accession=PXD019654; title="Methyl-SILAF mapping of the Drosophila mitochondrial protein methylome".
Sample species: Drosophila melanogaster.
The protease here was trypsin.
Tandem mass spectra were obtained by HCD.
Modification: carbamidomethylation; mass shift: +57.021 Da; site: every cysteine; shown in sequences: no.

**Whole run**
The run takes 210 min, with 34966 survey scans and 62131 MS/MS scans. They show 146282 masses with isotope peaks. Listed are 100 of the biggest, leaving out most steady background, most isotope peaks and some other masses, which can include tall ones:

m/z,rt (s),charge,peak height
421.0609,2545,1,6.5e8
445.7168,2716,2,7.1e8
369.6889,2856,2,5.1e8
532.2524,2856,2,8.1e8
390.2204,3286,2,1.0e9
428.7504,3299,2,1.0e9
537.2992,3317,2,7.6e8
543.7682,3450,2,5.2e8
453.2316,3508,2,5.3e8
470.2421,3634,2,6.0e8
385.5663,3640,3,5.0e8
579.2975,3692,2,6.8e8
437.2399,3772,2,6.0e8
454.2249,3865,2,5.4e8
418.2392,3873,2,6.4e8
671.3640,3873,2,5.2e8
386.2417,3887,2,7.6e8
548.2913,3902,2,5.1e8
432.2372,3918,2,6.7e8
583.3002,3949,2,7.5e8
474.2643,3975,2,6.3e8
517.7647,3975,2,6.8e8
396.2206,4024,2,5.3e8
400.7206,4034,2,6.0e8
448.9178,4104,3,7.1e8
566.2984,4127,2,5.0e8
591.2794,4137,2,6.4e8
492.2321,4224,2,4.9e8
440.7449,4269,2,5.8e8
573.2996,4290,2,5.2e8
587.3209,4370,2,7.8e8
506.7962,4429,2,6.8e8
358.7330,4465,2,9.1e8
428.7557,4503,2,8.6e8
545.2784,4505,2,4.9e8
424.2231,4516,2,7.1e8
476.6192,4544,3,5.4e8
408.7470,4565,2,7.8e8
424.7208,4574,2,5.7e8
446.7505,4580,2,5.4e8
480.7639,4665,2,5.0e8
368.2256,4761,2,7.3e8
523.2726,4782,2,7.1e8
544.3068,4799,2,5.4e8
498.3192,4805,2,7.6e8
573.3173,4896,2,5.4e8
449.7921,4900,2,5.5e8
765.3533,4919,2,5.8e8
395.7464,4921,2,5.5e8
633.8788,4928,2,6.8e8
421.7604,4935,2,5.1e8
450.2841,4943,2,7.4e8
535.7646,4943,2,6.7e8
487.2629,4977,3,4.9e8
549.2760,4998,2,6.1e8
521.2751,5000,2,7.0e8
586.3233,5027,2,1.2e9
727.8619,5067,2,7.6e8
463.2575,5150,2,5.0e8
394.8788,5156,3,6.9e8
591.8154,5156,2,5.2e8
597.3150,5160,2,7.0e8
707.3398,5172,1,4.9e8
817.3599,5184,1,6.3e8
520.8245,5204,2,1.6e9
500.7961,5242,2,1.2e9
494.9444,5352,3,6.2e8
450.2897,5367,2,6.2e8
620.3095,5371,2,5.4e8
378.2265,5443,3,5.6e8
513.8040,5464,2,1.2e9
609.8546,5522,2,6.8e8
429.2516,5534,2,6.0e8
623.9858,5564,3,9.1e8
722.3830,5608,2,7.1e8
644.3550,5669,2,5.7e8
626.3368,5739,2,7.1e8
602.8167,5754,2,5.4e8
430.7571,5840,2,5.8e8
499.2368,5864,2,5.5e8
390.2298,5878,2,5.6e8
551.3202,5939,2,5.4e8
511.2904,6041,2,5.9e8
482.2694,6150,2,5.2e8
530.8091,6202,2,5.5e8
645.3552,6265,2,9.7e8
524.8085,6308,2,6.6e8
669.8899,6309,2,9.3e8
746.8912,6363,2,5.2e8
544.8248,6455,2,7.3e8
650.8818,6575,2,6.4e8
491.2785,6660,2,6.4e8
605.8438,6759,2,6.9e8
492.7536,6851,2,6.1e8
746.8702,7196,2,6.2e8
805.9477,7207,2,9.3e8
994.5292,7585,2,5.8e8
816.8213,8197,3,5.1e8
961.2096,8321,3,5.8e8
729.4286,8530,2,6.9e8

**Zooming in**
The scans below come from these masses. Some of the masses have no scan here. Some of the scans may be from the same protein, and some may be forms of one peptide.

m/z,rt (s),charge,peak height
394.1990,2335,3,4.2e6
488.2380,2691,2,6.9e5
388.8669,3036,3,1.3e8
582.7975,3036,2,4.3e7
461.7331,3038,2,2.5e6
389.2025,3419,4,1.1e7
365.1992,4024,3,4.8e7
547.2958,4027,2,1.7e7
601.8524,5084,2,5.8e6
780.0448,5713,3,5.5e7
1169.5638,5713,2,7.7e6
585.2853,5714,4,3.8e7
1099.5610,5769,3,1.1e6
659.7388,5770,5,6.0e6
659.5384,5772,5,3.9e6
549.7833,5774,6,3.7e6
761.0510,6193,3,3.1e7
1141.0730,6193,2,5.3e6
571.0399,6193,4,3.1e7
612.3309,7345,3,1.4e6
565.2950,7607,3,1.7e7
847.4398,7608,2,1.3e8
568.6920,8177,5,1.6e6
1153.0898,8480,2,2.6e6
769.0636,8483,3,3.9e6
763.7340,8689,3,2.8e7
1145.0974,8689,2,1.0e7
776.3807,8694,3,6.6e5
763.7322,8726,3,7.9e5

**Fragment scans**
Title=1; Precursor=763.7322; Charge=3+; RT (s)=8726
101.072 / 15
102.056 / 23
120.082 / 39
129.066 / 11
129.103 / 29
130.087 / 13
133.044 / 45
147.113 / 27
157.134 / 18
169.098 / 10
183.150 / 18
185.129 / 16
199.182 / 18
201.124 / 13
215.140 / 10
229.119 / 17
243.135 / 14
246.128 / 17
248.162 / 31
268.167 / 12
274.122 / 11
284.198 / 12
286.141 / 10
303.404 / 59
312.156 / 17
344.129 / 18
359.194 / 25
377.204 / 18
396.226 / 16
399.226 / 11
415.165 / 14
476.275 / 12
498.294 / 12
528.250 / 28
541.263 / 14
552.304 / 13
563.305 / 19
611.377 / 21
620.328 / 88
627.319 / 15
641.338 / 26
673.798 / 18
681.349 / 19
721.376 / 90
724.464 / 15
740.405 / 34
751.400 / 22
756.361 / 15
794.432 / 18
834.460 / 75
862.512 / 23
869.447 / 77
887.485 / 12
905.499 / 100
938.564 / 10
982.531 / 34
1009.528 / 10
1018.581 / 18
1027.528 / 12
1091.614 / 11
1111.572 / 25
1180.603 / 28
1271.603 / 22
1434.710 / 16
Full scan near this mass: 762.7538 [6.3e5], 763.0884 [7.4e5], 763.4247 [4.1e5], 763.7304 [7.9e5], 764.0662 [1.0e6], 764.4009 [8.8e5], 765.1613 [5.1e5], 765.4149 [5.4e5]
Peak labels: 147.113: y1+ +K; 248.162: y2+ +T; 377.204: y3+ +E; 476.275: y4+ +V; 563.305: y5+ +S; 620.328: y6+ +G; 721.376: y7+ +T; 834.460: y8+ +L; 905.499: y9+ +A; 1018.581: y10+ +I; 528.250: b5+; 641.338: b6+ +L; 740.405: b7+ +V; 869.447: b8+ +E; 982.531: b9+ +I; 1111.572: b10+ +E; 1271.603: b11+ +C; 129.103: y1-H2O+; 130.087: y1-NH3+; 359.194: y3-H2O+; 887.485: y9-H2O+; 183.150: a2+; 157.134: int AL-CO; 185.129: int AL; 201.124: int VE-CO; 215.140: int LT; 229.119: int VE; 243.135: int EI; 246.128: int CI-CO; 274.122: int CI; 284.198: int ALV; 344.129: int PMD; 399.226: int DALV; 415.165: int PMDA; 627.319: int PMDALV; 102.056: immonium E; 133.044: immonium C(cam)
Suggested sequence: LPMDALVEIECIALTGSVETK
Confidence: near certain, 99%
Source protein: RutC family protein UK114 (UK114, Q9V3W0)

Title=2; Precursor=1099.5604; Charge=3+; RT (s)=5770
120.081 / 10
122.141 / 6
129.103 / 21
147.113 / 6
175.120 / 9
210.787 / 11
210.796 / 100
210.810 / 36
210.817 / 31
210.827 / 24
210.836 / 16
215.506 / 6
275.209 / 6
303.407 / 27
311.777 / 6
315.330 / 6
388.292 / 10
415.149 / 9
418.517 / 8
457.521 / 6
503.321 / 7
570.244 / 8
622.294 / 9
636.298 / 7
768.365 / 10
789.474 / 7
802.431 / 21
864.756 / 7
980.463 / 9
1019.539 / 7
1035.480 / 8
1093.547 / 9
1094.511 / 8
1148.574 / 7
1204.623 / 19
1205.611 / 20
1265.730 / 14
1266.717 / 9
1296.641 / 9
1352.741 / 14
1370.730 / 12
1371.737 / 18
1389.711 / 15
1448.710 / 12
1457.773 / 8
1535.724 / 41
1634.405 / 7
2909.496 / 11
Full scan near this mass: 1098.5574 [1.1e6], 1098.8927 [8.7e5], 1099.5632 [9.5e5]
Peak labels: 147.113: y1+ +K; 275.209: y2+ +K; 388.292: y3+ +L; 503.321: y4+ +D; 802.431: y7+ +PSD; 1370.730: y12+; 1457.773: y13+ +S; 570.244: b6+; 1035.480: b10+; 1148.574: b11+ +I; 129.103: y1-H2O+; 1352.741: y12-H2O+; 120.081: immonium F; 1371.737: y12+ 13C
Suggested sequence: FNGGGHINHTIFWQNLSPNKTQPSDDLKK selected as M+3
Confidence: likely, 80%
Other possibilities: FNGGGHINHTIFWQN[Deamidated]LSPNKTQPSDDLKK selected as M+2 [long shot, 5%]; none of these [long shot, 15%]
Either deamidation, or the instrument picked a heavier isotope.
Source protein: Superoxide dismutase [Mn], mitochondrial (Sod2, Q00637)

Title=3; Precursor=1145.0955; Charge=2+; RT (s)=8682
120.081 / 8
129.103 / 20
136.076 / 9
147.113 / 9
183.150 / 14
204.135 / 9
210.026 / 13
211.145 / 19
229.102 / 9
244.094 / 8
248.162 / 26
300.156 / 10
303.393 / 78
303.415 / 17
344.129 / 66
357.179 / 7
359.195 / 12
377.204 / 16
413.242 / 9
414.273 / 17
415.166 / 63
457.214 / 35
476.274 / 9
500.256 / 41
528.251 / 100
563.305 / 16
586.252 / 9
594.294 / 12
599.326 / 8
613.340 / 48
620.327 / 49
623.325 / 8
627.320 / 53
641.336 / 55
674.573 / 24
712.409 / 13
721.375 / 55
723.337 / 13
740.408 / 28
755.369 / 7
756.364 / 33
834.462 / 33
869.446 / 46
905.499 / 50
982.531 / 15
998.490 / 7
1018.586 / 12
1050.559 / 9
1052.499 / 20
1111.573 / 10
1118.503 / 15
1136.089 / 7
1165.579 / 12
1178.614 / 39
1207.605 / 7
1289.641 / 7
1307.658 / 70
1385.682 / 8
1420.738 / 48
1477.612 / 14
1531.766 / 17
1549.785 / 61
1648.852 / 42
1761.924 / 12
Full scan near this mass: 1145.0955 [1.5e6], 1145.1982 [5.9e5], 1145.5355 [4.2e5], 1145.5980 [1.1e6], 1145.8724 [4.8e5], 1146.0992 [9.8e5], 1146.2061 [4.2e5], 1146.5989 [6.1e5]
Same neutral mass as scan 1, in a different charge state. The peaks in common include scan 1's y3+, y4+, y5+, y6+, y7+, y8+, y9+ and y10+.
Peak labels: 147.113: y1+ +K; 248.162: y2+ +T; 377.204: y3+ +E; 476.274: y4+ +V; 563.305: y5+ +S; 620.327: y6+ +G; 721.375: y7+ +T; 834.462: y8+ +L; 905.499: y9+ +A; 1018.586: y10+ +I; 1178.614: y11+ +C; 1307.658: y12+ +E; 1420.738: y13+ +I; 1549.785: y14+ +E; 1648.852: y15+ +V; 1761.924: y16+ +L; 211.145: b2+ +LP; 457.214: b4+ +MD; 528.251: b5+ +A; 641.336: b6+ +L; 740.408: b7+ +V; 869.446: b8+ +E; 982.531: b9+ +I; 1111.573: b10+ +E; 129.103: y1-H2O+; 359.195: y3-H2O+; 1289.641: y12-H2O+; 1531.766: y14-H2O+; 623.325: b6-H2O+; 183.150: a2+; 500.256: a5+; 613.340: a6+; 712.409: a7+; 1136.089: precursor-H2O++; 229.102: int PM; 300.156: int DAL; 344.129: int PMD; 413.242: int ALVE; 415.166: int PMDA; 627.320: int PMDALV
Suggested sequence: LPMDALVEIECIALTGSVETK
Confidence: near certain, 99%
Source protein: RutC family protein UK114 (UK114, Q9V3W0)

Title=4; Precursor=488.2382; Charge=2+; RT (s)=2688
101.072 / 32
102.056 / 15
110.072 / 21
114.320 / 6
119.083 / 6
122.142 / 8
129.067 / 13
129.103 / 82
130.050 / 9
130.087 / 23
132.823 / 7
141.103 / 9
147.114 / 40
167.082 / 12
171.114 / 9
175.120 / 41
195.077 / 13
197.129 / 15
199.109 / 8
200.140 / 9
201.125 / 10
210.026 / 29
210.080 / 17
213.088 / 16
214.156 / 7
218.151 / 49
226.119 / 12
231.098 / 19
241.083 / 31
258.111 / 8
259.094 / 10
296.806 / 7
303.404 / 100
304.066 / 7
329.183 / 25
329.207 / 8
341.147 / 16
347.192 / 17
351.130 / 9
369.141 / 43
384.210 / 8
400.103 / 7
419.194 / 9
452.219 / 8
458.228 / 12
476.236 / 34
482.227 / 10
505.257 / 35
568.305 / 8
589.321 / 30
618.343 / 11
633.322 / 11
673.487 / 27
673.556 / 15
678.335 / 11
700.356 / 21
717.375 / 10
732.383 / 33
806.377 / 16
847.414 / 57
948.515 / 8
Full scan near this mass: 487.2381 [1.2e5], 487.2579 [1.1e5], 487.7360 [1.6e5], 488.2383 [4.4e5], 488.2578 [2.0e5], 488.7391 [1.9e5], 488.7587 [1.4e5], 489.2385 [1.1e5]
Peak labels: 147.114: y1+ +K; 218.151: y2+ +A; 347.192: y3+ +E; 476.236: y4+ +E; 589.321: y5+ +L; 717.375: y6+ +Q; 259.094: b2+ +EE; 129.103: y1-H2O+; 130.087: y1-NH3+; 200.140: y2-H2O+; 201.125: y2-NH3+; 329.183: y3-H2O+; 458.228: y4-H2O+; 700.356: y6-NH3+; 241.083: b2-H2O+; 369.141: b3-H2O+; 482.227: b4-H2O+; 102.056: a1+; 231.098: a2+; 101.072: immonium Q
Suggested sequence: EEQLEEAK
Confidence: near certain, 99%
Source protein: Superoxide dismutase [Mn], mitochondrial (Sod2, Q00637)

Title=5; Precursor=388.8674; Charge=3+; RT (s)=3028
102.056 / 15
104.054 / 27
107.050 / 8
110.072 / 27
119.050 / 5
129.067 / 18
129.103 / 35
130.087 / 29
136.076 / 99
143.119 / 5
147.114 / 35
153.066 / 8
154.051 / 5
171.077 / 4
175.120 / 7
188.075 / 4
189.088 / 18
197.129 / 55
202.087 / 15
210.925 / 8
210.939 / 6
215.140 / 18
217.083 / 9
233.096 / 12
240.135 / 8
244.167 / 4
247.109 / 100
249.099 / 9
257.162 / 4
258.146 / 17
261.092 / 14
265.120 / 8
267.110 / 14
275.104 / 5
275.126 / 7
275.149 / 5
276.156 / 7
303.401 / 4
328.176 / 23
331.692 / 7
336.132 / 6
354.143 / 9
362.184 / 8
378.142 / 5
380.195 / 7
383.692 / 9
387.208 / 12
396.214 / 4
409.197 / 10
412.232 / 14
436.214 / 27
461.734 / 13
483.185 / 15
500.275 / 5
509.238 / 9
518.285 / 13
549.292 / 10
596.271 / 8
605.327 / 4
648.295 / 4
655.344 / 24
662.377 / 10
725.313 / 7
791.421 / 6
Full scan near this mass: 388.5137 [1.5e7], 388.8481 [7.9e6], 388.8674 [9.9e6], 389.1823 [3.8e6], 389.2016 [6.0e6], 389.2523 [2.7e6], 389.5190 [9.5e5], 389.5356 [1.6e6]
Peak labels: 147.114: y1+ +K; 412.232: y3+ +HQ; 549.292: y4+ +H; 275.149: y4++; 662.377: y5+ +L; 331.692: y5++; 791.421: y6+ +E; 396.214: y6++; 461.734: y7++ +M; 129.103: y1-H2O+; 130.087: y1-NH3+; 257.162: y2-H2O+; 258.146: y2-NH3+; 387.208: y6-H2O++; 102.056: a1+; 215.140: a2+; 362.184: int ELH-H2O; 380.195: int ELH; 104.054: immonium M; 110.072: immonium H
Suggested sequence: EIMELHHQK
Confidence: near certain, 99%
Source protein: Superoxide dismutase [Mn], mitochondrial (Sod2, Q00637)

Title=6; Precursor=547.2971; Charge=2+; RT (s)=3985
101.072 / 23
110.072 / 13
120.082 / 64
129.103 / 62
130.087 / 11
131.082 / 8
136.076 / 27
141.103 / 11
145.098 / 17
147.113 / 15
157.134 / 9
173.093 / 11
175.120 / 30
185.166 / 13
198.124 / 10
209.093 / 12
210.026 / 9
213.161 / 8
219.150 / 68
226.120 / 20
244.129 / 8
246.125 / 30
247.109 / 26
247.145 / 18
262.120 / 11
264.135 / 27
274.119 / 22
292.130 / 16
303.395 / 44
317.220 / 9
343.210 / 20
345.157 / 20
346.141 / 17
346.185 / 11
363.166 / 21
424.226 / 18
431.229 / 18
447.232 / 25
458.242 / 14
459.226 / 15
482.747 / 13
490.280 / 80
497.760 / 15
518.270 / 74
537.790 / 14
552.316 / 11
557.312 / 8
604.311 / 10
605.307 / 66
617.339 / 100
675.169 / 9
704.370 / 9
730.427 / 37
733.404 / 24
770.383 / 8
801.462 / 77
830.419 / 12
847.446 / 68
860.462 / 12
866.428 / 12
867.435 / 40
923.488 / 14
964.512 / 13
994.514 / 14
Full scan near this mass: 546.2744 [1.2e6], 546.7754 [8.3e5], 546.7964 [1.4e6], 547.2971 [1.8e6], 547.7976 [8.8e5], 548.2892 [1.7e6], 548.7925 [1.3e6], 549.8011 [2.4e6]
Peak labels: 175.120: y1+ +R; 343.210: y3+ +PA; 490.280: y4+ +F; 605.307: y5+ +D; 733.404: y6+ +K; 847.446: y7+ +N; 424.226: y7++; 994.514: y8+ +F; 497.760: y8++; 247.145: b2+ +VF; 604.311: b5+ +NKD; 830.419: b7-H2O+; 219.150: a2+; 120.082: immonium F
Suggested sequence: VFNKDFPAR
Confidence: near certain, 99%
Source protein: RutC family protein UK114 (UK114, Q9V3W0)
Looks chimeric with: QYAIVATGGGR (2+, m/z 546.79): 292.130: b2+; 346.185: y4+; 363.166: b3+; 447.232: y5+; 518.270: y6+; 617.339: y7+; 730.427: y8+; 801.462: y9+

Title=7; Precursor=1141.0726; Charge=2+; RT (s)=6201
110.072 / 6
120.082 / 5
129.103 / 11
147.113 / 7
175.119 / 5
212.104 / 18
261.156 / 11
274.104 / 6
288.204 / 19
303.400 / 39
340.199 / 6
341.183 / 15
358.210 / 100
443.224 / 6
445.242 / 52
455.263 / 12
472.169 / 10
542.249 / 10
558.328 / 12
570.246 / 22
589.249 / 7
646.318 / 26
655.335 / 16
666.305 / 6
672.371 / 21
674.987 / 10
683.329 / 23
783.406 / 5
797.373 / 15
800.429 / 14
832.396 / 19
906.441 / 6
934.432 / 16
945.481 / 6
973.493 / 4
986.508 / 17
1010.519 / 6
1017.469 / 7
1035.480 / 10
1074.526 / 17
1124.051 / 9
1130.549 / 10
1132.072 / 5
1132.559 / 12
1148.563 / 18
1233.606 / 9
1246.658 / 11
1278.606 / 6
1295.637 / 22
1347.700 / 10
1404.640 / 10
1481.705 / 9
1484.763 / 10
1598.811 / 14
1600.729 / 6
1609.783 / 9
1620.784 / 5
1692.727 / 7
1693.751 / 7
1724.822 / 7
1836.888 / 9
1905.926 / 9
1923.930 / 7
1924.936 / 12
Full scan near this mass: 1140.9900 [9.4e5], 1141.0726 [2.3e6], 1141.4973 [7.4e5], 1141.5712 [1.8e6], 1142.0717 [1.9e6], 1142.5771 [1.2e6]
Peak labels: 147.113: y1+ +K; 261.156: y2+ +N; 358.210: y3+ +P; 445.242: y4+ +S; 558.328: y5+ +L; 672.371: y6+ +N; 800.429: y7+ +Q; 986.508: y8+ +W; 1246.658: y10+ +IF; 1347.700: y11+ +T; 1484.763: y12+ +H; 1598.811: y13+ +N; 1010.519: y18++; 570.246: b6+; 683.329: b7+ +I; 797.373: b8+ +N; 934.432: b9+ +H; 1035.480: b10+ +T; 1148.563: b11+ +I; 1295.637: b12+ +F; 1481.705: b13+ +W; 1609.783: b14+ +Q; 1836.888: b16+ +NL; 1923.930: b17+ +S; 129.103: y1-H2O+; 340.199: y3-H2O+; 341.183: y3-NH3+; 783.406: y7-NH3+; 973.493: y17-NH3++; 666.305: b7-NH3+; 1017.469: b10-H2O+; 1130.549: b11-H2O+; 1278.606: b12-NH3+; 1905.926: b17-H2O+; 542.249: a6+; 655.335: a7+; 906.441: a9+; 1132.072: precursor-H2O++; 1132.559: precursor-NH3++; 212.104: int PN; 443.224: int QNLS; 110.072: immonium H; 120.082: immonium F; 1924.936: b17+ 13C
Suggested sequence: FNGGGHINHTIFWQNLSPNK
Confidence: near certain, 99%
Source protein: Superoxide dismutase [Mn], mitochondrial (Sod2, Q00637)

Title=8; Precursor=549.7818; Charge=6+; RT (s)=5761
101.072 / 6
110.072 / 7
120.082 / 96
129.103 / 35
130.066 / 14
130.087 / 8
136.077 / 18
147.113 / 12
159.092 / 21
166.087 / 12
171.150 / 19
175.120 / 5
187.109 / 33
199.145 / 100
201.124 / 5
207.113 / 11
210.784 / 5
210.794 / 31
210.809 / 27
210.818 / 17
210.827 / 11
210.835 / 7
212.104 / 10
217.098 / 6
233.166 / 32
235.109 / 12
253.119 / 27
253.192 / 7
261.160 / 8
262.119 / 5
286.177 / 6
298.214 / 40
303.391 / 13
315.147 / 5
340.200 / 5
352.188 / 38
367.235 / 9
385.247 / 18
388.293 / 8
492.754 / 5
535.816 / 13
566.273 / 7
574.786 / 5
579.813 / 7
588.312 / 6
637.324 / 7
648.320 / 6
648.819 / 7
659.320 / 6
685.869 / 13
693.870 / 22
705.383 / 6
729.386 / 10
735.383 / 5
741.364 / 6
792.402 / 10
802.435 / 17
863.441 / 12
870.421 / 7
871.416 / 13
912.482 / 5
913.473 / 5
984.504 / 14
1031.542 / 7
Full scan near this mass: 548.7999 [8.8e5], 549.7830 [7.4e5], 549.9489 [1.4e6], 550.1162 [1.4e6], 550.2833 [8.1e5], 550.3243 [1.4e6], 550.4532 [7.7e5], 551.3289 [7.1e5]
Peak labels: 147.113: y1+ +K; 388.293: y3+ +LK; 705.383: y6+ +SDD; 802.435: y7+ +P; 1031.542: y9+ +TQ; 685.869: y12++ +PNK; 729.386: y13++ +S; 262.119: b2+ +FN; 574.786: b11++; 648.320: b12++ +F; 741.364: b13++ +W; 129.103: y1-H2O+; 130.087: y1-NH3+; 912.482: y8-H2O+; 913.473: y8-NH3+; 566.273: b11-NH3++; 340.200: int PNK; 101.072: immonium Q; 110.072: immonium H; 120.082: immonium F; 159.092: immonium W; 648.819: b12++ 13C
Suggested sequence: FNGGGHINHTIFWQNLSPNKTQPSDDLKK
Confidence: very likely, 90%
Source protein: Superoxide dismutase [Mn], mitochondrial (Sod2, Q00637)

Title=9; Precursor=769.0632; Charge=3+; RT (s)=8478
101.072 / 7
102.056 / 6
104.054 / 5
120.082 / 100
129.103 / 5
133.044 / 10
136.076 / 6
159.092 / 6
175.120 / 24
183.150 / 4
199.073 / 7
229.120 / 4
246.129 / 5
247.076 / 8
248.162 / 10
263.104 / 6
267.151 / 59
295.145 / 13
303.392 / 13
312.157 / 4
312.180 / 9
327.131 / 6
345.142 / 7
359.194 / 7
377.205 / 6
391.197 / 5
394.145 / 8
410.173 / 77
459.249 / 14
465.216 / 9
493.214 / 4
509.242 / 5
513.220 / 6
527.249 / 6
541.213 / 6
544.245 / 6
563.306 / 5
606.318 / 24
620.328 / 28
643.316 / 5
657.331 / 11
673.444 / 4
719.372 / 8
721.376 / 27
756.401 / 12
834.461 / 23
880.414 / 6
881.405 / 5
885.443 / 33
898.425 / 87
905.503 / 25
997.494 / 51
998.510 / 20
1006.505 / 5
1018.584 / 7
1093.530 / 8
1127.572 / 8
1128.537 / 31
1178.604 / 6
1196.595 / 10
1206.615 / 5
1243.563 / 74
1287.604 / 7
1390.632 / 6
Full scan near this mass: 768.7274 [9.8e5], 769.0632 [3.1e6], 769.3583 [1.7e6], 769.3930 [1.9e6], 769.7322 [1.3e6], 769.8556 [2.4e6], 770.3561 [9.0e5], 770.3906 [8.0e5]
Compared with scan 3, this peptide measures about 15.99 Da heavier. Shared peaks include scan 3's y3+, y5+, y6+, y7+, y8+, y9+, y10+ and y11+. Moved by the same mass: that scan's b5+ to 544.245, b6+ to 657.331, b7+ to 756.401, b8+ to 885.443, b10+ to 1127.572.
Peak labels: 248.162: y2+ +TK; 377.205: y3+ +E; 563.306: y5+ +SV; 620.328: y6+ +G; 721.376: y7+ +T; 834.461: y8+ +L; 905.503: y9+ +A; 1018.584: y10+ +I; 1178.604: y11+ +C; 544.245: b5+; 657.331: b6+ +L; 756.401: b7+ +V; 885.443: b8+ +E; 1127.572: b10+ +IE; 1287.604: b11+ +C; 129.103: y1-H2O+; 359.194: y3-H2O+; 459.249: y4-NH3+; 183.150: a2+; 643.316: int PM[Oxidation]DALV; 102.056: immonium E; 104.054: immonium M; 133.044: immonium C(cam)
Suggested sequence: LPM[Oxidation]DALVEIECIALTGSVETK
Confidence: near certain, 99%
Source protein: RutC family protein UK114 (UK114, Q9V3W0)
Looks chimeric with: FFDMVEYFFHR (2+, m/z 769.35): 175.120: y1+; 295.145: b2+; 312.180: y2+; 410.173: b3+; 541.213: b4+; 606.318: y4+; 898.425: y6+; 997.494: y7+; 1128.537: y8+; 1243.563: y9+; 1390.632: y10+

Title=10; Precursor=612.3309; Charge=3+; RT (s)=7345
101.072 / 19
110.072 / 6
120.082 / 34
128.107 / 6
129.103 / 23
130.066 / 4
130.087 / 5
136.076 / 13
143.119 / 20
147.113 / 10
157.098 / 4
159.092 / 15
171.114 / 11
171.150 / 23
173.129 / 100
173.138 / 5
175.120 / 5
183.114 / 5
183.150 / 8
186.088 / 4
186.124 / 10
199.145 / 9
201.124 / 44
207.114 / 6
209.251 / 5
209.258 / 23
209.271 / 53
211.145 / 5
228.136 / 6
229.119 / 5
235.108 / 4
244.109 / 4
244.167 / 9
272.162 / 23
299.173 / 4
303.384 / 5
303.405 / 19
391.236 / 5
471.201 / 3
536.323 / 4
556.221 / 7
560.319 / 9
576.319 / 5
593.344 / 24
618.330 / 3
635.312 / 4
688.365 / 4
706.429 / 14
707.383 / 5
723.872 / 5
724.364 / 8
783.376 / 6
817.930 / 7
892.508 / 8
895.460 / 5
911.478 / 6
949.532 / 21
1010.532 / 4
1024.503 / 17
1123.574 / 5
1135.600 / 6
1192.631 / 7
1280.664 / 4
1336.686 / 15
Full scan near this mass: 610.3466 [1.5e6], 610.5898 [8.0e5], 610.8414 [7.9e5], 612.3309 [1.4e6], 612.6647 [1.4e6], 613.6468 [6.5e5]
Peak labels: 147.113: y1+ +K; 536.323: y4+ +FNK; 593.344: y5+ +G; 706.429: y6+ +L; 892.508: y7+ +W; 949.532: y8+ +G; 1135.600: y9+ +W; 1192.631: y10+ +G; 1336.686: y12+ +GS; 817.930: y15++ +AVQ; 201.124: b2+ +TV; 272.162: b3+ +A; 129.103: y1-H2O+; 130.087: y1-NH3+; 576.319: y5-NH3+; 723.872: y13-H2O++; 724.364: y13-NH3++; 183.114: b2-H2O+; 173.129: a2+; 244.167: a3+; 143.119: int VA-CO; 171.114: int VA; 186.088: int QG; 228.136: int VQ; 244.109: int GW; 299.173: int AVQ; 101.072: immonium Q; 120.082: immonium F; 159.092: immonium W
Suggested sequence: TVAVQGSGWGWLGFNKK
Confidence: near certain, 99%
Source protein: Superoxide dismutase [Mn], mitochondrial (Sod2, Q00637)

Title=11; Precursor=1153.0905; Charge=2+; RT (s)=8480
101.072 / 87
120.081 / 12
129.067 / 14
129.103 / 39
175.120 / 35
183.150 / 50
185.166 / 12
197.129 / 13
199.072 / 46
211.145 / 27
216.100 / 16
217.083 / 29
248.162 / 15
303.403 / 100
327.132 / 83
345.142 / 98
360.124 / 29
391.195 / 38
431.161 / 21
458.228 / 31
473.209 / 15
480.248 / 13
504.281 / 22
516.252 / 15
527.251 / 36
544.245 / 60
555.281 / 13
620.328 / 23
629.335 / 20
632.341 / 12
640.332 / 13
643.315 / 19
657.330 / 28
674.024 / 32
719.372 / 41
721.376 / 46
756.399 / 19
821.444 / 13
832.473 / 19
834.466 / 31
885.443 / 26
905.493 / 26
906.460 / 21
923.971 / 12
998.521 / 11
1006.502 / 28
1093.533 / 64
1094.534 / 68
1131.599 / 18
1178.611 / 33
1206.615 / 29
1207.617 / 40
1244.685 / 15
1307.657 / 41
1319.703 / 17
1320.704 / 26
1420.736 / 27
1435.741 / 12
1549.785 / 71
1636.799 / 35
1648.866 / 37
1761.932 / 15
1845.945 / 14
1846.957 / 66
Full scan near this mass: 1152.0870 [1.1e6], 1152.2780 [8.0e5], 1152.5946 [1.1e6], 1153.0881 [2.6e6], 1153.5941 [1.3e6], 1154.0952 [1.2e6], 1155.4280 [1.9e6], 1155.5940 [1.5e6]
The same neutral mass as scan 9, at another charge and at about the same time. Recurring here: that scan's b7+, b8+, y2+, y6+, y7+, y8+, y9+ and y11+.
Peak labels: 248.162: y2+ +TK; 620.328: y6+; 721.376: y7+ +T; 834.466: y8+ +L; 905.493: y9+ +A; 1178.611: y11+ +CI; 1307.657: y12+ +E; 1420.736: y13+ +I; 1549.785: y14+ +E; 1648.866: y15+ +V; 1761.932: y16+ +L; 211.145: b2+ +LP; 473.209: b4+ +M[Oxidation]D; 544.245: b5+ +A; 657.330: b6+ +L; 756.399: b7+ +V; 885.443: b8+ +E; 998.521: b9+ +I; 129.103: y1-H2O+; 480.248: b5-CH4SO+; 821.444: b8-CH4SO+; 183.150: a2+; 516.252: a5+; 629.335: a6+; 360.124: int PM[Oxidation]D; 431.161: int PM[Oxidation]DA; 643.315: int PM[Oxidation]DALV
Suggested sequence: LPM[Oxidation]DALVEIECIALTGSVETK
Confidence: near certain, 99%
Source protein: RutC family protein UK114 (UK114, Q9V3W0)

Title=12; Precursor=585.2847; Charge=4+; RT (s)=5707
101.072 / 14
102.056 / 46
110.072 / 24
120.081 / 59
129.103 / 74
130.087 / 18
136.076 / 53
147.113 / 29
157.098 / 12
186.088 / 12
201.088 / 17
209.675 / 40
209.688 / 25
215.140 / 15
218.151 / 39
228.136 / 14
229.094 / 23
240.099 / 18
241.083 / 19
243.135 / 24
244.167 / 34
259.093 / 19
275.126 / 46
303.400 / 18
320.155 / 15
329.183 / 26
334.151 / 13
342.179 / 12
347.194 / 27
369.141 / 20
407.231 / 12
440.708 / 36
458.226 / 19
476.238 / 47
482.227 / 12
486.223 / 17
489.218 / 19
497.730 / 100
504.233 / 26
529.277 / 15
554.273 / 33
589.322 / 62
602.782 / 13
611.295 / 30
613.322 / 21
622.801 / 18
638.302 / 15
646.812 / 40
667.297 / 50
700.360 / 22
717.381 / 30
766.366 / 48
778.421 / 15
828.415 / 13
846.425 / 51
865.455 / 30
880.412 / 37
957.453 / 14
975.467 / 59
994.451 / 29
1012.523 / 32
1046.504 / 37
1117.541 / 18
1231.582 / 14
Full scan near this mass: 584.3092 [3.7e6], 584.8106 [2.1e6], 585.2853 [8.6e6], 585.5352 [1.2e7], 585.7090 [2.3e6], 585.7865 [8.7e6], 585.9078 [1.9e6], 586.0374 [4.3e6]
Against scan 4, the neutral mass is about 1362.65 Da heavier. The peaks in common include that scan's y1+, y2+, y3+, y4+, y5+ and y6+.
Peak labels: 147.113: y1+ +K; 218.151: y2+ +A; 347.194: y3+ +E; 476.238: y4+ +E; 589.322: y5+ +L; 717.381: y6+ +Q; 846.425: y7+ +E; 975.467: y8+ +E; 1046.504: y9+ +A; 1117.541: y10+ +A; 1231.582: y11+ +N; 275.126: b2+ +HH; 504.233: b4+ +QT; 667.297: b5+ +Y; 334.151: b5++; 766.366: b6+ +V; 880.412: b7+ +N; 440.708: b7++; 994.451: b8+ +N; 497.730: b8++; 554.273: b9++ +L; 611.295: b10++ +N; 646.812: b11++ +A; 129.103: y1-H2O+; 130.087: y1-NH3+; 329.183: y3-H2O+; 458.226: y4-H2O+; 700.360: y6-NH3+; 828.415: y7-H2O+; 957.453: y8-H2O+; 486.223: b4-H2O+; 489.218: b8-NH3++; 602.782: b10-NH3++; 638.302: b11-NH3++; 186.088: int NA; 201.088: int AE; 215.140: int LE-CO; 228.136: int NL; 229.094: int NN; 241.083: int EE-H2O; 243.135: int LE; 259.093: int EE; 342.179: int NNL; 101.072: immonium Q; 102.056: immonium E; 110.072: immonium H; 136.076: immonium Y
Suggested sequence: HHQTYVNNLNAAEEQLEEAK
Confidence: near certain, 99%
Source protein: Superoxide dismutase [Mn], mitochondrial (Sod2, Q00637)

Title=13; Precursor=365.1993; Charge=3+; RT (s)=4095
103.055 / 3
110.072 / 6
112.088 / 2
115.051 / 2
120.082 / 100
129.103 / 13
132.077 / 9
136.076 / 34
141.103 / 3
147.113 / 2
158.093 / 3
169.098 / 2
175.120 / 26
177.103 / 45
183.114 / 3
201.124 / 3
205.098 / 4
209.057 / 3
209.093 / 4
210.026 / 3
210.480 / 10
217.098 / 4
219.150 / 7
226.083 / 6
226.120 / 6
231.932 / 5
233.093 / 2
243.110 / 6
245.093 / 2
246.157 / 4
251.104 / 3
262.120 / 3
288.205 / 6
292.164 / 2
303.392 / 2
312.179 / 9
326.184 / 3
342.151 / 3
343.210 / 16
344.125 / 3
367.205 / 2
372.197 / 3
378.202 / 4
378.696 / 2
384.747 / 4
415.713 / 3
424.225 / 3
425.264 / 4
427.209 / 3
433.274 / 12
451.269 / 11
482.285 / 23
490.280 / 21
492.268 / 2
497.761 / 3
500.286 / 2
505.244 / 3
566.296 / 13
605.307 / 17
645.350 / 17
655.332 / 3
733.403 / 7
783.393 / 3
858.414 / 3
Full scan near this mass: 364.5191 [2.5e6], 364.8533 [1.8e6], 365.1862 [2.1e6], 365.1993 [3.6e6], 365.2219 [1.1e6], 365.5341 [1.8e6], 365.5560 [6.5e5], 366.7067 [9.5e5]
The same neutral mass as scan 6, at another charge, but 2 min later. The peaks in common include scan 6's y1+, y3+, y4+, y5+, y6+, y7++ and y8++.
Peak labels: 175.120: y1+ +R; 246.157: y2+ +A; 343.210: y3+ +P; 490.280: y4+ +F; 605.307: y5+ +D; 733.403: y6+ +K; 367.205: y6++; 424.225: y7++ +N; 497.761: y8++ +F; 158.093: y1-NH3+; 326.184: y3-NH3+; 415.713: b7-H2O++; 219.150: a2+; 505.244: int FNKD; 112.088: immonium R-NH3; 120.082: immonium F
Suggested sequence: VFNKDFPAR
Confidence: near certain, 99%
Source protein: RutC family protein UK114 (UK114, Q9V3W0)

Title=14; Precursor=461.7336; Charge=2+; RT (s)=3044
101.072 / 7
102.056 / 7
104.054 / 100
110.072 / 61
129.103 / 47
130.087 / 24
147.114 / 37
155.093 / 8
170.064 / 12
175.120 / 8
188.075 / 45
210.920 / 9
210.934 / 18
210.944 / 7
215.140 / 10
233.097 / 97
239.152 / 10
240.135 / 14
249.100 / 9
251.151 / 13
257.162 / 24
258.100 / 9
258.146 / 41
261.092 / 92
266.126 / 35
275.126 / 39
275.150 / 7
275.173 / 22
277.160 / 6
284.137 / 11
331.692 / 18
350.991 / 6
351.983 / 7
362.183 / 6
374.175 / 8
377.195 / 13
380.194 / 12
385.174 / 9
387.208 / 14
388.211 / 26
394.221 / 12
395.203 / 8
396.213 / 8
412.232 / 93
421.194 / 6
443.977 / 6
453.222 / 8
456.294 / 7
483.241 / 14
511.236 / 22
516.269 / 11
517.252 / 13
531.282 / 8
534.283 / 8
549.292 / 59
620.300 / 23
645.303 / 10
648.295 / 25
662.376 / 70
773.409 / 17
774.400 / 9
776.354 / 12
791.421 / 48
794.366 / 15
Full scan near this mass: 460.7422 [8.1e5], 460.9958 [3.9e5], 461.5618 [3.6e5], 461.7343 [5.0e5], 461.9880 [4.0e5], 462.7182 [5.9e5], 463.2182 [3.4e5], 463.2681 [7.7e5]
Compared with scan 5, the neutral mass is about 242.13 Da lighter. The two peak together, so the shorter may have broken off the longer in the ion source. The peaks in common include that scan's y1+, y3+, y4+, y4++, y5+, y5++, y6+ and y6++.
Peak labels: 147.114: y1+ +K; 275.173: y2+ +Q; 412.232: y3+ +H; 549.292: y4+ +H; 275.150: y4++; 662.376: y5+ +L; 331.692: y5++; 791.421: y6+ +E; 396.213: y6++; 261.092: b2+ +ME; 374.175: b3+ +L; 511.236: b4+ +H; 648.295: b5+ +H; 776.354: b6+ +Q; 129.103: y1-H2O+; 130.087: y1-NH3+; 257.162: y2-H2O+; 258.146: y2-NH3+; 394.221: y3-H2O+; 395.203: y3-NH3+; 531.282: y4-H2O+; 773.409: y6-H2O+; 774.400: y6-NH3+; 387.208: y6-H2O++; 233.097: a2+; 483.241: a4+; 620.300: a5+; 453.222: precursor-NH3++; 251.151: int LH; 266.126: int HQ; 275.126: int HH; 362.183: int ELH-H2O; 380.194: int ELH; 388.211: int LHH; 516.269: int LHHQ; 517.252: int ELHH; 101.072: immonium Q; 102.056: immonium E; 104.054: immonium M; 110.072: immonium H
Suggested sequence: MELHHQK
Confidence: near certain, 99%
Source protein: Superoxide dismutase [Mn], mitochondrial (Sod2, Q00637)

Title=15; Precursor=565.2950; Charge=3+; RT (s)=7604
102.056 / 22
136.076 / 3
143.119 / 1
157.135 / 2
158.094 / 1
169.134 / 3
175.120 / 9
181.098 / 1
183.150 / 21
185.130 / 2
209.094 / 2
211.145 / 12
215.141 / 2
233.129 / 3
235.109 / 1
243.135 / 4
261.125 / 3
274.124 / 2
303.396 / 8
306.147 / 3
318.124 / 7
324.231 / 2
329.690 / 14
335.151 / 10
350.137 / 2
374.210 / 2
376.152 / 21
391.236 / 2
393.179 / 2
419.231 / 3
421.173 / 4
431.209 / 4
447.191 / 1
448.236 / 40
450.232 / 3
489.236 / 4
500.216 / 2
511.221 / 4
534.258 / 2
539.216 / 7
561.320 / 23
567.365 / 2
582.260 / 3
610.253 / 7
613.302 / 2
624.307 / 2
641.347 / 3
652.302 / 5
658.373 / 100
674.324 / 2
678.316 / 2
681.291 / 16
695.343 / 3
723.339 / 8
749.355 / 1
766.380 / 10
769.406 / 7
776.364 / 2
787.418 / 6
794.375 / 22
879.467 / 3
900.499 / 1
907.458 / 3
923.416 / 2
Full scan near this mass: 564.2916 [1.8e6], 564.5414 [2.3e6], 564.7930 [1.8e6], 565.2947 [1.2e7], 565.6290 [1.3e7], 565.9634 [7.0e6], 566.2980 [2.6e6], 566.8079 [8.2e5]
Peak labels: 175.120: y1+ +R; 335.151: y2+ +C; 448.236: y3+ +I; 561.320: y4+ +I; 658.373: y5+ +P; 329.690: y5++; 787.418: y6+ +E; 900.499: y7+ +L; 211.145: b2+ +LP; 374.210: b3+ +Y; 489.236: b4+ +D; 652.302: b5+ +Y; 723.339: b6+ +A; 794.375: b7+ +A; 907.458: b8+ +L; 158.094: y1-NH3+; 318.124: y2-NH3+; 431.209: y3-NH3+; 641.347: y5-NH3+; 769.406: y6-H2O+; 776.364: b7-H2O+; 183.150: a2+; 624.307: a5+; 695.343: a6+; 766.380: a7+; 879.467: a8+; 157.135: int AL-CO; 185.130: int AL; 215.141: int LE-CO; 233.129: int PY-CO; 235.109: int YA; 243.135: int LE; 261.125: int PY; 274.124: int IC; 306.147: int YAA; 324.231: int PII; 350.137: int DYA; 376.152: int PYD; 419.231: int YAAL; 421.173: int DYAA; 539.216: int PYDY; 610.253: int PYDYA; 681.291: int PYDYAA; 102.056: immonium E; 136.076: immonium Y
Suggested sequence: LPYDYAALEPIICR
Confidence: near certain, 99%
Source protein: Superoxide dismutase [Mn], mitochondrial (Sod2, Q00637)

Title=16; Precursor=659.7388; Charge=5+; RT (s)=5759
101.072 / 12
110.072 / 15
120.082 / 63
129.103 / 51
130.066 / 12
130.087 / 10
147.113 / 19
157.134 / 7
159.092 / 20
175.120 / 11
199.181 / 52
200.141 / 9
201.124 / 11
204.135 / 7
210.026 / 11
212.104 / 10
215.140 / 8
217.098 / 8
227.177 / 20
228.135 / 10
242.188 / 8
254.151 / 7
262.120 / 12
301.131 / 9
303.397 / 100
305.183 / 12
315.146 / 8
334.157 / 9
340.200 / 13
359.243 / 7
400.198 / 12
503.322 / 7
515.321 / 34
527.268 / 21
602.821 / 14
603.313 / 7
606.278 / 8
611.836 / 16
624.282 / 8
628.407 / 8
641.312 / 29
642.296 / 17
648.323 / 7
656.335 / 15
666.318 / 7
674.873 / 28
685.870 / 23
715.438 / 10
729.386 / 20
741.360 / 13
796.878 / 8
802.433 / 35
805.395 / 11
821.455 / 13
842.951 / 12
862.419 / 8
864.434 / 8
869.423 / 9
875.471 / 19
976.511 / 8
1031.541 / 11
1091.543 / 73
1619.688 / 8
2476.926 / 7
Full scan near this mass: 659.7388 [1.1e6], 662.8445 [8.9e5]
Peak labels: 147.113: y1+ +K; 503.322: y4+ +DLK; 802.433: y7+ +PSD; 1031.541: y9+ +TQ; 685.870: y12++ +PNK; 729.386: y13++ +S; 842.951: y15++ +NL; 262.120: b2+ +FN; 648.323: b12++; 741.360: b13++ +W; 805.395: b14++ +Q; 862.419: b15++ +N; 129.103: y1-H2O+; 130.087: y1-NH3+; 301.131: b3-H2O+; 796.878: b14-NH3++; 340.200: int PNK; 101.072: immonium Q; 110.072: immonium H; 120.082: immonium F; 159.092: immonium W
Suggested sequence: FNGGGHINHTIFWQNLSPNKTQPSDDLKK selected as M+1
Confidence: very likely, 90%
Source protein: Superoxide dismutase [Mn], mitochondrial (Sod2, Q00637)

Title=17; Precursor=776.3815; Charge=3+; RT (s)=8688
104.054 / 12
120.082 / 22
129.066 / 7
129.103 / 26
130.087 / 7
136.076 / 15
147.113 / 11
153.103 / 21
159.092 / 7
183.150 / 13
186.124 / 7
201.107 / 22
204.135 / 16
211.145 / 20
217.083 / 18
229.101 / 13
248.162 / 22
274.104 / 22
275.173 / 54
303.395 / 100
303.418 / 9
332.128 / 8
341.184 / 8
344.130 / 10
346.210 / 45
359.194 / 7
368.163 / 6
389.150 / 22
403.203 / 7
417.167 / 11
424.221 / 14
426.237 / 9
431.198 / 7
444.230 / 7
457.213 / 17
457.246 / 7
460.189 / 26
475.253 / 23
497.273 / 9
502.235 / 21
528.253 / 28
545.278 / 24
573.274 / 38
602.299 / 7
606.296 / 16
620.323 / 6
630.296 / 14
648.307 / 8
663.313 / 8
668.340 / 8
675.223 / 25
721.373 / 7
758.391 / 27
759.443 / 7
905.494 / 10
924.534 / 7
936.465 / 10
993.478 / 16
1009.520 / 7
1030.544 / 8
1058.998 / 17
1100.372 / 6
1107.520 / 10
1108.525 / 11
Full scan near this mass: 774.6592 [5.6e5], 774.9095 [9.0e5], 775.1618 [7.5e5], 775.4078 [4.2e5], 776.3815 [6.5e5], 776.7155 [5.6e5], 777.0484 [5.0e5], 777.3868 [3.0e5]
Relative to scan 3, this peptide measures about 37.95 Da heavier. Shared peaks include that scan's b2+, b4+, b5+, y1+, y2+, y6+, y7+ and y9+.
Peak labels: 147.113: y1+ +K; 248.162: y2+ +T; 620.323: y6+; 721.373: y7+ +T; 905.494: y9+ +AL; 993.478: y18++; 1058.998: y19++ +M; 1107.520: y20++ +P; 211.145: b2+ +LP; 457.213: b4+ +MD; 528.253: b5+ +A; 129.103: y1-H2O+; 130.087: y1-NH3+; 359.194: y3-H2O+; 183.150: a2+; 104.054: immonium M
Suggested sequence: LPMDALVEIECIALTGSVETK, carrying a calcium ion in place of two protons (+37.947 Da) at an undetermined site
Confidence: very likely, 90%
Source protein: RutC family protein UK114 (UK114, Q9V3W0)

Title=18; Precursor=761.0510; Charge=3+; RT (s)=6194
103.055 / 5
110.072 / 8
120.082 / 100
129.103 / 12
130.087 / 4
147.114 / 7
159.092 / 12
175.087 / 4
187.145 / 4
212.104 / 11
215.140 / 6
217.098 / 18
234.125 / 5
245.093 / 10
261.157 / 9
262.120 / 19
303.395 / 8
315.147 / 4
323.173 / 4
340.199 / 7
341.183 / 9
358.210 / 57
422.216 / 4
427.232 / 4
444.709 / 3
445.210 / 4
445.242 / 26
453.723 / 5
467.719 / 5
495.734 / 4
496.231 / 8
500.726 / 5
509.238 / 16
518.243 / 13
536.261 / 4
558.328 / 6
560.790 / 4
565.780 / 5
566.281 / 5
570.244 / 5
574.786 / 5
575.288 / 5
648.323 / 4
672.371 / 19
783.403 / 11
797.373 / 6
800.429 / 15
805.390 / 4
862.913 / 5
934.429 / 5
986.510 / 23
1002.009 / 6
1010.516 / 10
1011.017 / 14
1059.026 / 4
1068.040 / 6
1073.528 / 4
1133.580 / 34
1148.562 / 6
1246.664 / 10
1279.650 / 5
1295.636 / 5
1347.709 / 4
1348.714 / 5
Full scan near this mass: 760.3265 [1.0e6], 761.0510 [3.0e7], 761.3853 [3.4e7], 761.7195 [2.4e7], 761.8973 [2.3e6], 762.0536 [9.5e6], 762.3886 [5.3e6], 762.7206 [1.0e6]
The same neutral mass as scan 7, in a different charge state and at about the same time. Shared peaks include scan 7's y4+, y5+, y6+, y7+, y8+, y10+, y11+ and y18++.
Peak labels: 147.114: y1+ +K; 261.157: y2+ +N; 358.210: y3+ +P; 445.242: y4+ +S; 558.328: y5+ +L; 672.371: y6+ +N; 800.429: y7+ +Q; 986.510: y8+ +W; 1133.580: y9+ +F; 1246.664: y10+ +I; 1347.709: y11+ +T; 1010.516: y18++; 262.120: b2+ +FN; 570.244: b6+; 797.373: b8+ +IN; 934.429: b9+ +H; 467.719: b9++; 518.243: b10++ +T; 1148.562: b11+ +I; 574.786: b11++; 1295.636: b12+ +F; 648.323: b12++; 805.390: b14++ +WQ; 129.103: y1-H2O+; 130.087: y1-NH3+; 340.199: y3-H2O+; 341.183: y3-NH3+; 427.232: y4-H2O+; 783.403: y7-NH3+; 1002.009: y18-NH3++; 245.093: b2-NH3+; 509.238: b10-H2O++; 565.780: b11-H2O++; 234.125: a2+; 187.145: int TI-CO; 212.104: int PN; 215.140: int TI; 315.147: int WQ; 422.216: int GHIN; 110.072: immonium H; 120.082: immonium F; 159.092: immonium W; 566.281: b11-H2O++ 13C; 575.288: b11++ 13C; 1011.017: y18++ 13C; 1348.714: y11+ 13C
Suggested sequence: FNGGGHINHTIFWQNLSPNK
Confidence: near certain, 99%
Source protein: Superoxide dismutase [Mn], mitochondrial (Sod2, Q00637)

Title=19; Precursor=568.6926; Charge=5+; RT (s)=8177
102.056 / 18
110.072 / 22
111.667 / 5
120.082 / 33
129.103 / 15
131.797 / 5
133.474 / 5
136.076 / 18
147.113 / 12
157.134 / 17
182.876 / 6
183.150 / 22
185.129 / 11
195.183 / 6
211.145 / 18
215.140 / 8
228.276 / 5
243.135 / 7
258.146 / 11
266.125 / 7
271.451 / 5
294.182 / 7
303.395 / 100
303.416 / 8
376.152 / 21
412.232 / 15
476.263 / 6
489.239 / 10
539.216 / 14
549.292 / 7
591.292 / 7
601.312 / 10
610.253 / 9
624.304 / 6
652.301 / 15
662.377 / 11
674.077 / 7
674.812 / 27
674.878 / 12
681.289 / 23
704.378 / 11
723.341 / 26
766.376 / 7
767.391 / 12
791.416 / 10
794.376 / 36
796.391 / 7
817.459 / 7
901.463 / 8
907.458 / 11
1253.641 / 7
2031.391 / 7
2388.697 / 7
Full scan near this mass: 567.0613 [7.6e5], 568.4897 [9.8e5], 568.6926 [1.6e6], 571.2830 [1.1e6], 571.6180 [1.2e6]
Against scan 15, the neutral mass is about 1145.56 Da heavier. The peaks in common include that scan's b2+, b4+, b5+, b6+, b7+ and b8+.
Peak labels: 147.113: y1+ +K; 412.232: y3+ +HQ; 549.292: y4+ +H; 662.377: y5+ +L; 791.416: y6+ +E; 211.145: b2+ +LP; 489.239: b4+ +YD; 652.301: b5+ +Y; 723.341: b6+ +A; 794.376: b7+ +A; 907.458: b8+ +L; 129.103: y1-H2O+; 258.146: y2-NH3+; 183.150: a2+; 624.304: a5+; 766.376: a7+; 376.152: int PYD; 539.216: int PYDY; 610.253: int PYDYA; 681.289: int PYDYAA; 102.056: immonium E; 110.072: immonium H; 136.076: immonium Y
Suggested sequence: LPYDYAALEPIICREIMELHHQK
Confidence: near certain, 98%
Source protein: Superoxide dismutase [Mn], mitochondrial (Sod2, Q00637)

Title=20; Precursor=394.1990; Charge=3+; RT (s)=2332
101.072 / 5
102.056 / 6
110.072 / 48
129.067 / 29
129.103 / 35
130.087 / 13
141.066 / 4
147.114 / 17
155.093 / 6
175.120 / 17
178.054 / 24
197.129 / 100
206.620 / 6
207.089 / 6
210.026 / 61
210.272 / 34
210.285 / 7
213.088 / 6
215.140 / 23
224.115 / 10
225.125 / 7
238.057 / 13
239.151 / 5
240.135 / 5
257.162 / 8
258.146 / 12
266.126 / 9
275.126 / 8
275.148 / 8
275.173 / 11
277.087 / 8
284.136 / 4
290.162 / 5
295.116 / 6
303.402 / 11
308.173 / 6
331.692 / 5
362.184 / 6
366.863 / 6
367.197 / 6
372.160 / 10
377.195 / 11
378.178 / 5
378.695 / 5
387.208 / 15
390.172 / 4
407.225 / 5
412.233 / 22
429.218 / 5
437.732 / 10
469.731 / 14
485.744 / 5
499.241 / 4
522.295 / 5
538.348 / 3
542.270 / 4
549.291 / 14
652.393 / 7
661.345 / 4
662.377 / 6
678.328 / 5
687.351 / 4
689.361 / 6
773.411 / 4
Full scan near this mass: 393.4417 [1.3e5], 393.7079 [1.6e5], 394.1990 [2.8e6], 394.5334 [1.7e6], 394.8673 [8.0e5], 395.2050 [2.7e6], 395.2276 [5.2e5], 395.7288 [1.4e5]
Relative to scan 5, this peptide measures about 15.99 Da heavier. Recurring here: scan 5's y1+, y3+, y4+, y4++, y5+ and y5++. Shifted by that mass, divided by the ion's charge: scan 5's y7++ to 469.731.
Peak labels: 147.114: y1+ +K; 275.173: y2+ +Q; 412.233: y3+ +H; 206.620: y3++; 549.291: y4+ +H; 275.148: y4++; 662.377: y5+ +L; 331.692: y5++; 469.731: y7++ +M[Oxidation]E; 390.172: b3+ +EIM[Oxidation]; 129.103: y1-H2O+; 130.087: y1-NH3+; 257.162: y2-H2O+; 258.146: y2-NH3+; 773.411: y6-H2O+; 387.208: y6-H2O++; 437.732: y7-CH4SO++; 225.125: b2-H2O+; 372.160: b3-H2O+; 102.056: a1+; 215.140: a2+; 101.072: immonium Q; 110.072: immonium H
Suggested sequence: EIM[Oxidation]ELHHQK
Confidence: near certain, 99%
Source protein: Superoxide dismutase [Mn], mitochondrial (Sod2, Q00637)

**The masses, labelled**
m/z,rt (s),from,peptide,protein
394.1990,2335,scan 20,EIM[Oxidation]ELHHQK,Sod2
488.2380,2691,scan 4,EEQLEEAK,Sod2
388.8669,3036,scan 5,EIMELHHQK,Sod2
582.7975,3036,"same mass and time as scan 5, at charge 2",EIMELHHQK,Sod2
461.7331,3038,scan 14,MELHHQK,Sod2
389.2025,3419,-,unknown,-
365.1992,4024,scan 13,VFNKDFPAR,UK114
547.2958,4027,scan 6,VFNKDFPAR,UK114
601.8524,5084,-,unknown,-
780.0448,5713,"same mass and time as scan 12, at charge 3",HHQTYVNNLNAAEEQLEEAK,Sod2
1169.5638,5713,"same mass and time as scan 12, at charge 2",HHQTYVNNLNAAEEQLEEAK,Sod2
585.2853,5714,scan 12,HHQTYVNNLNAAEEQLEEAK,Sod2
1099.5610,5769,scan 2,FNGGGHINHTIFWQNLSPNKTQPSDDLKK selected as M+3 (uncertain),Sod2
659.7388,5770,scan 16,FNGGGHINHTIFWQNLSPNKTQPSDDLKK selected as M+1,Sod2
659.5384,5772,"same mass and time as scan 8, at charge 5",FNGGGHINHTIFWQNLSPNKTQPSDDLKK,Sod2
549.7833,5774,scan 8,FNGGGHINHTIFWQNLSPNKTQPSDDLKK,Sod2
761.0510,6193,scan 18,FNGGGHINHTIFWQNLSPNK,Sod2
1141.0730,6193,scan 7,FNGGGHINHTIFWQNLSPNK,Sod2
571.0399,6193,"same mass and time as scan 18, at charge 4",FNGGGHINHTIFWQNLSPNK,Sod2
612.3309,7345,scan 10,TVAVQGSGWGWLGFNKK,Sod2
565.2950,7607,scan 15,LPYDYAALEPIICR,Sod2
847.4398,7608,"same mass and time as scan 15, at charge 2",LPYDYAALEPIICR,Sod2
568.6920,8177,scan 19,LPYDYAALEPIICREIMELHHQK,Sod2
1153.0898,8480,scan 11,LPM[Oxidation]DALVEIECIALTGSVETK,UK114
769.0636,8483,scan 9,LPM[Oxidation]DALVEIECIALTGSVETK,UK114
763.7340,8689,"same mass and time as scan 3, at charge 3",LPMDALVEIECIALTGSVETK,UK114
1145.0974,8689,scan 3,LPMDALVEIECIALTGSVETK,UK114
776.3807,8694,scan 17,"LPMDALVEIECIALTGSVETK, carrying a calcium ion in place of two protons (+37.947 Da) at an undetermined site",UK114
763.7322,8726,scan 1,LPMDALVEIECIALTGSVETK,UK114

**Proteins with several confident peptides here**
- Scans 1, 3, 6, 9, 11, 13 and 17: 2 peptides of RutC family protein UK114 (UK114, Q9V3W0). These scans cover residues 99-107 and 115-135 of its 138 residues.
- Scans 2, 4, 5, 7, 8, 10, 12, 14, 15, 16, 18, 19 and 20: 9 peptides of Superoxide dismutase [Mn], mitochondrial (Sod2, Q00637). These scans cover residues 24-66, 83-111 and 131-147 of its 217 residues.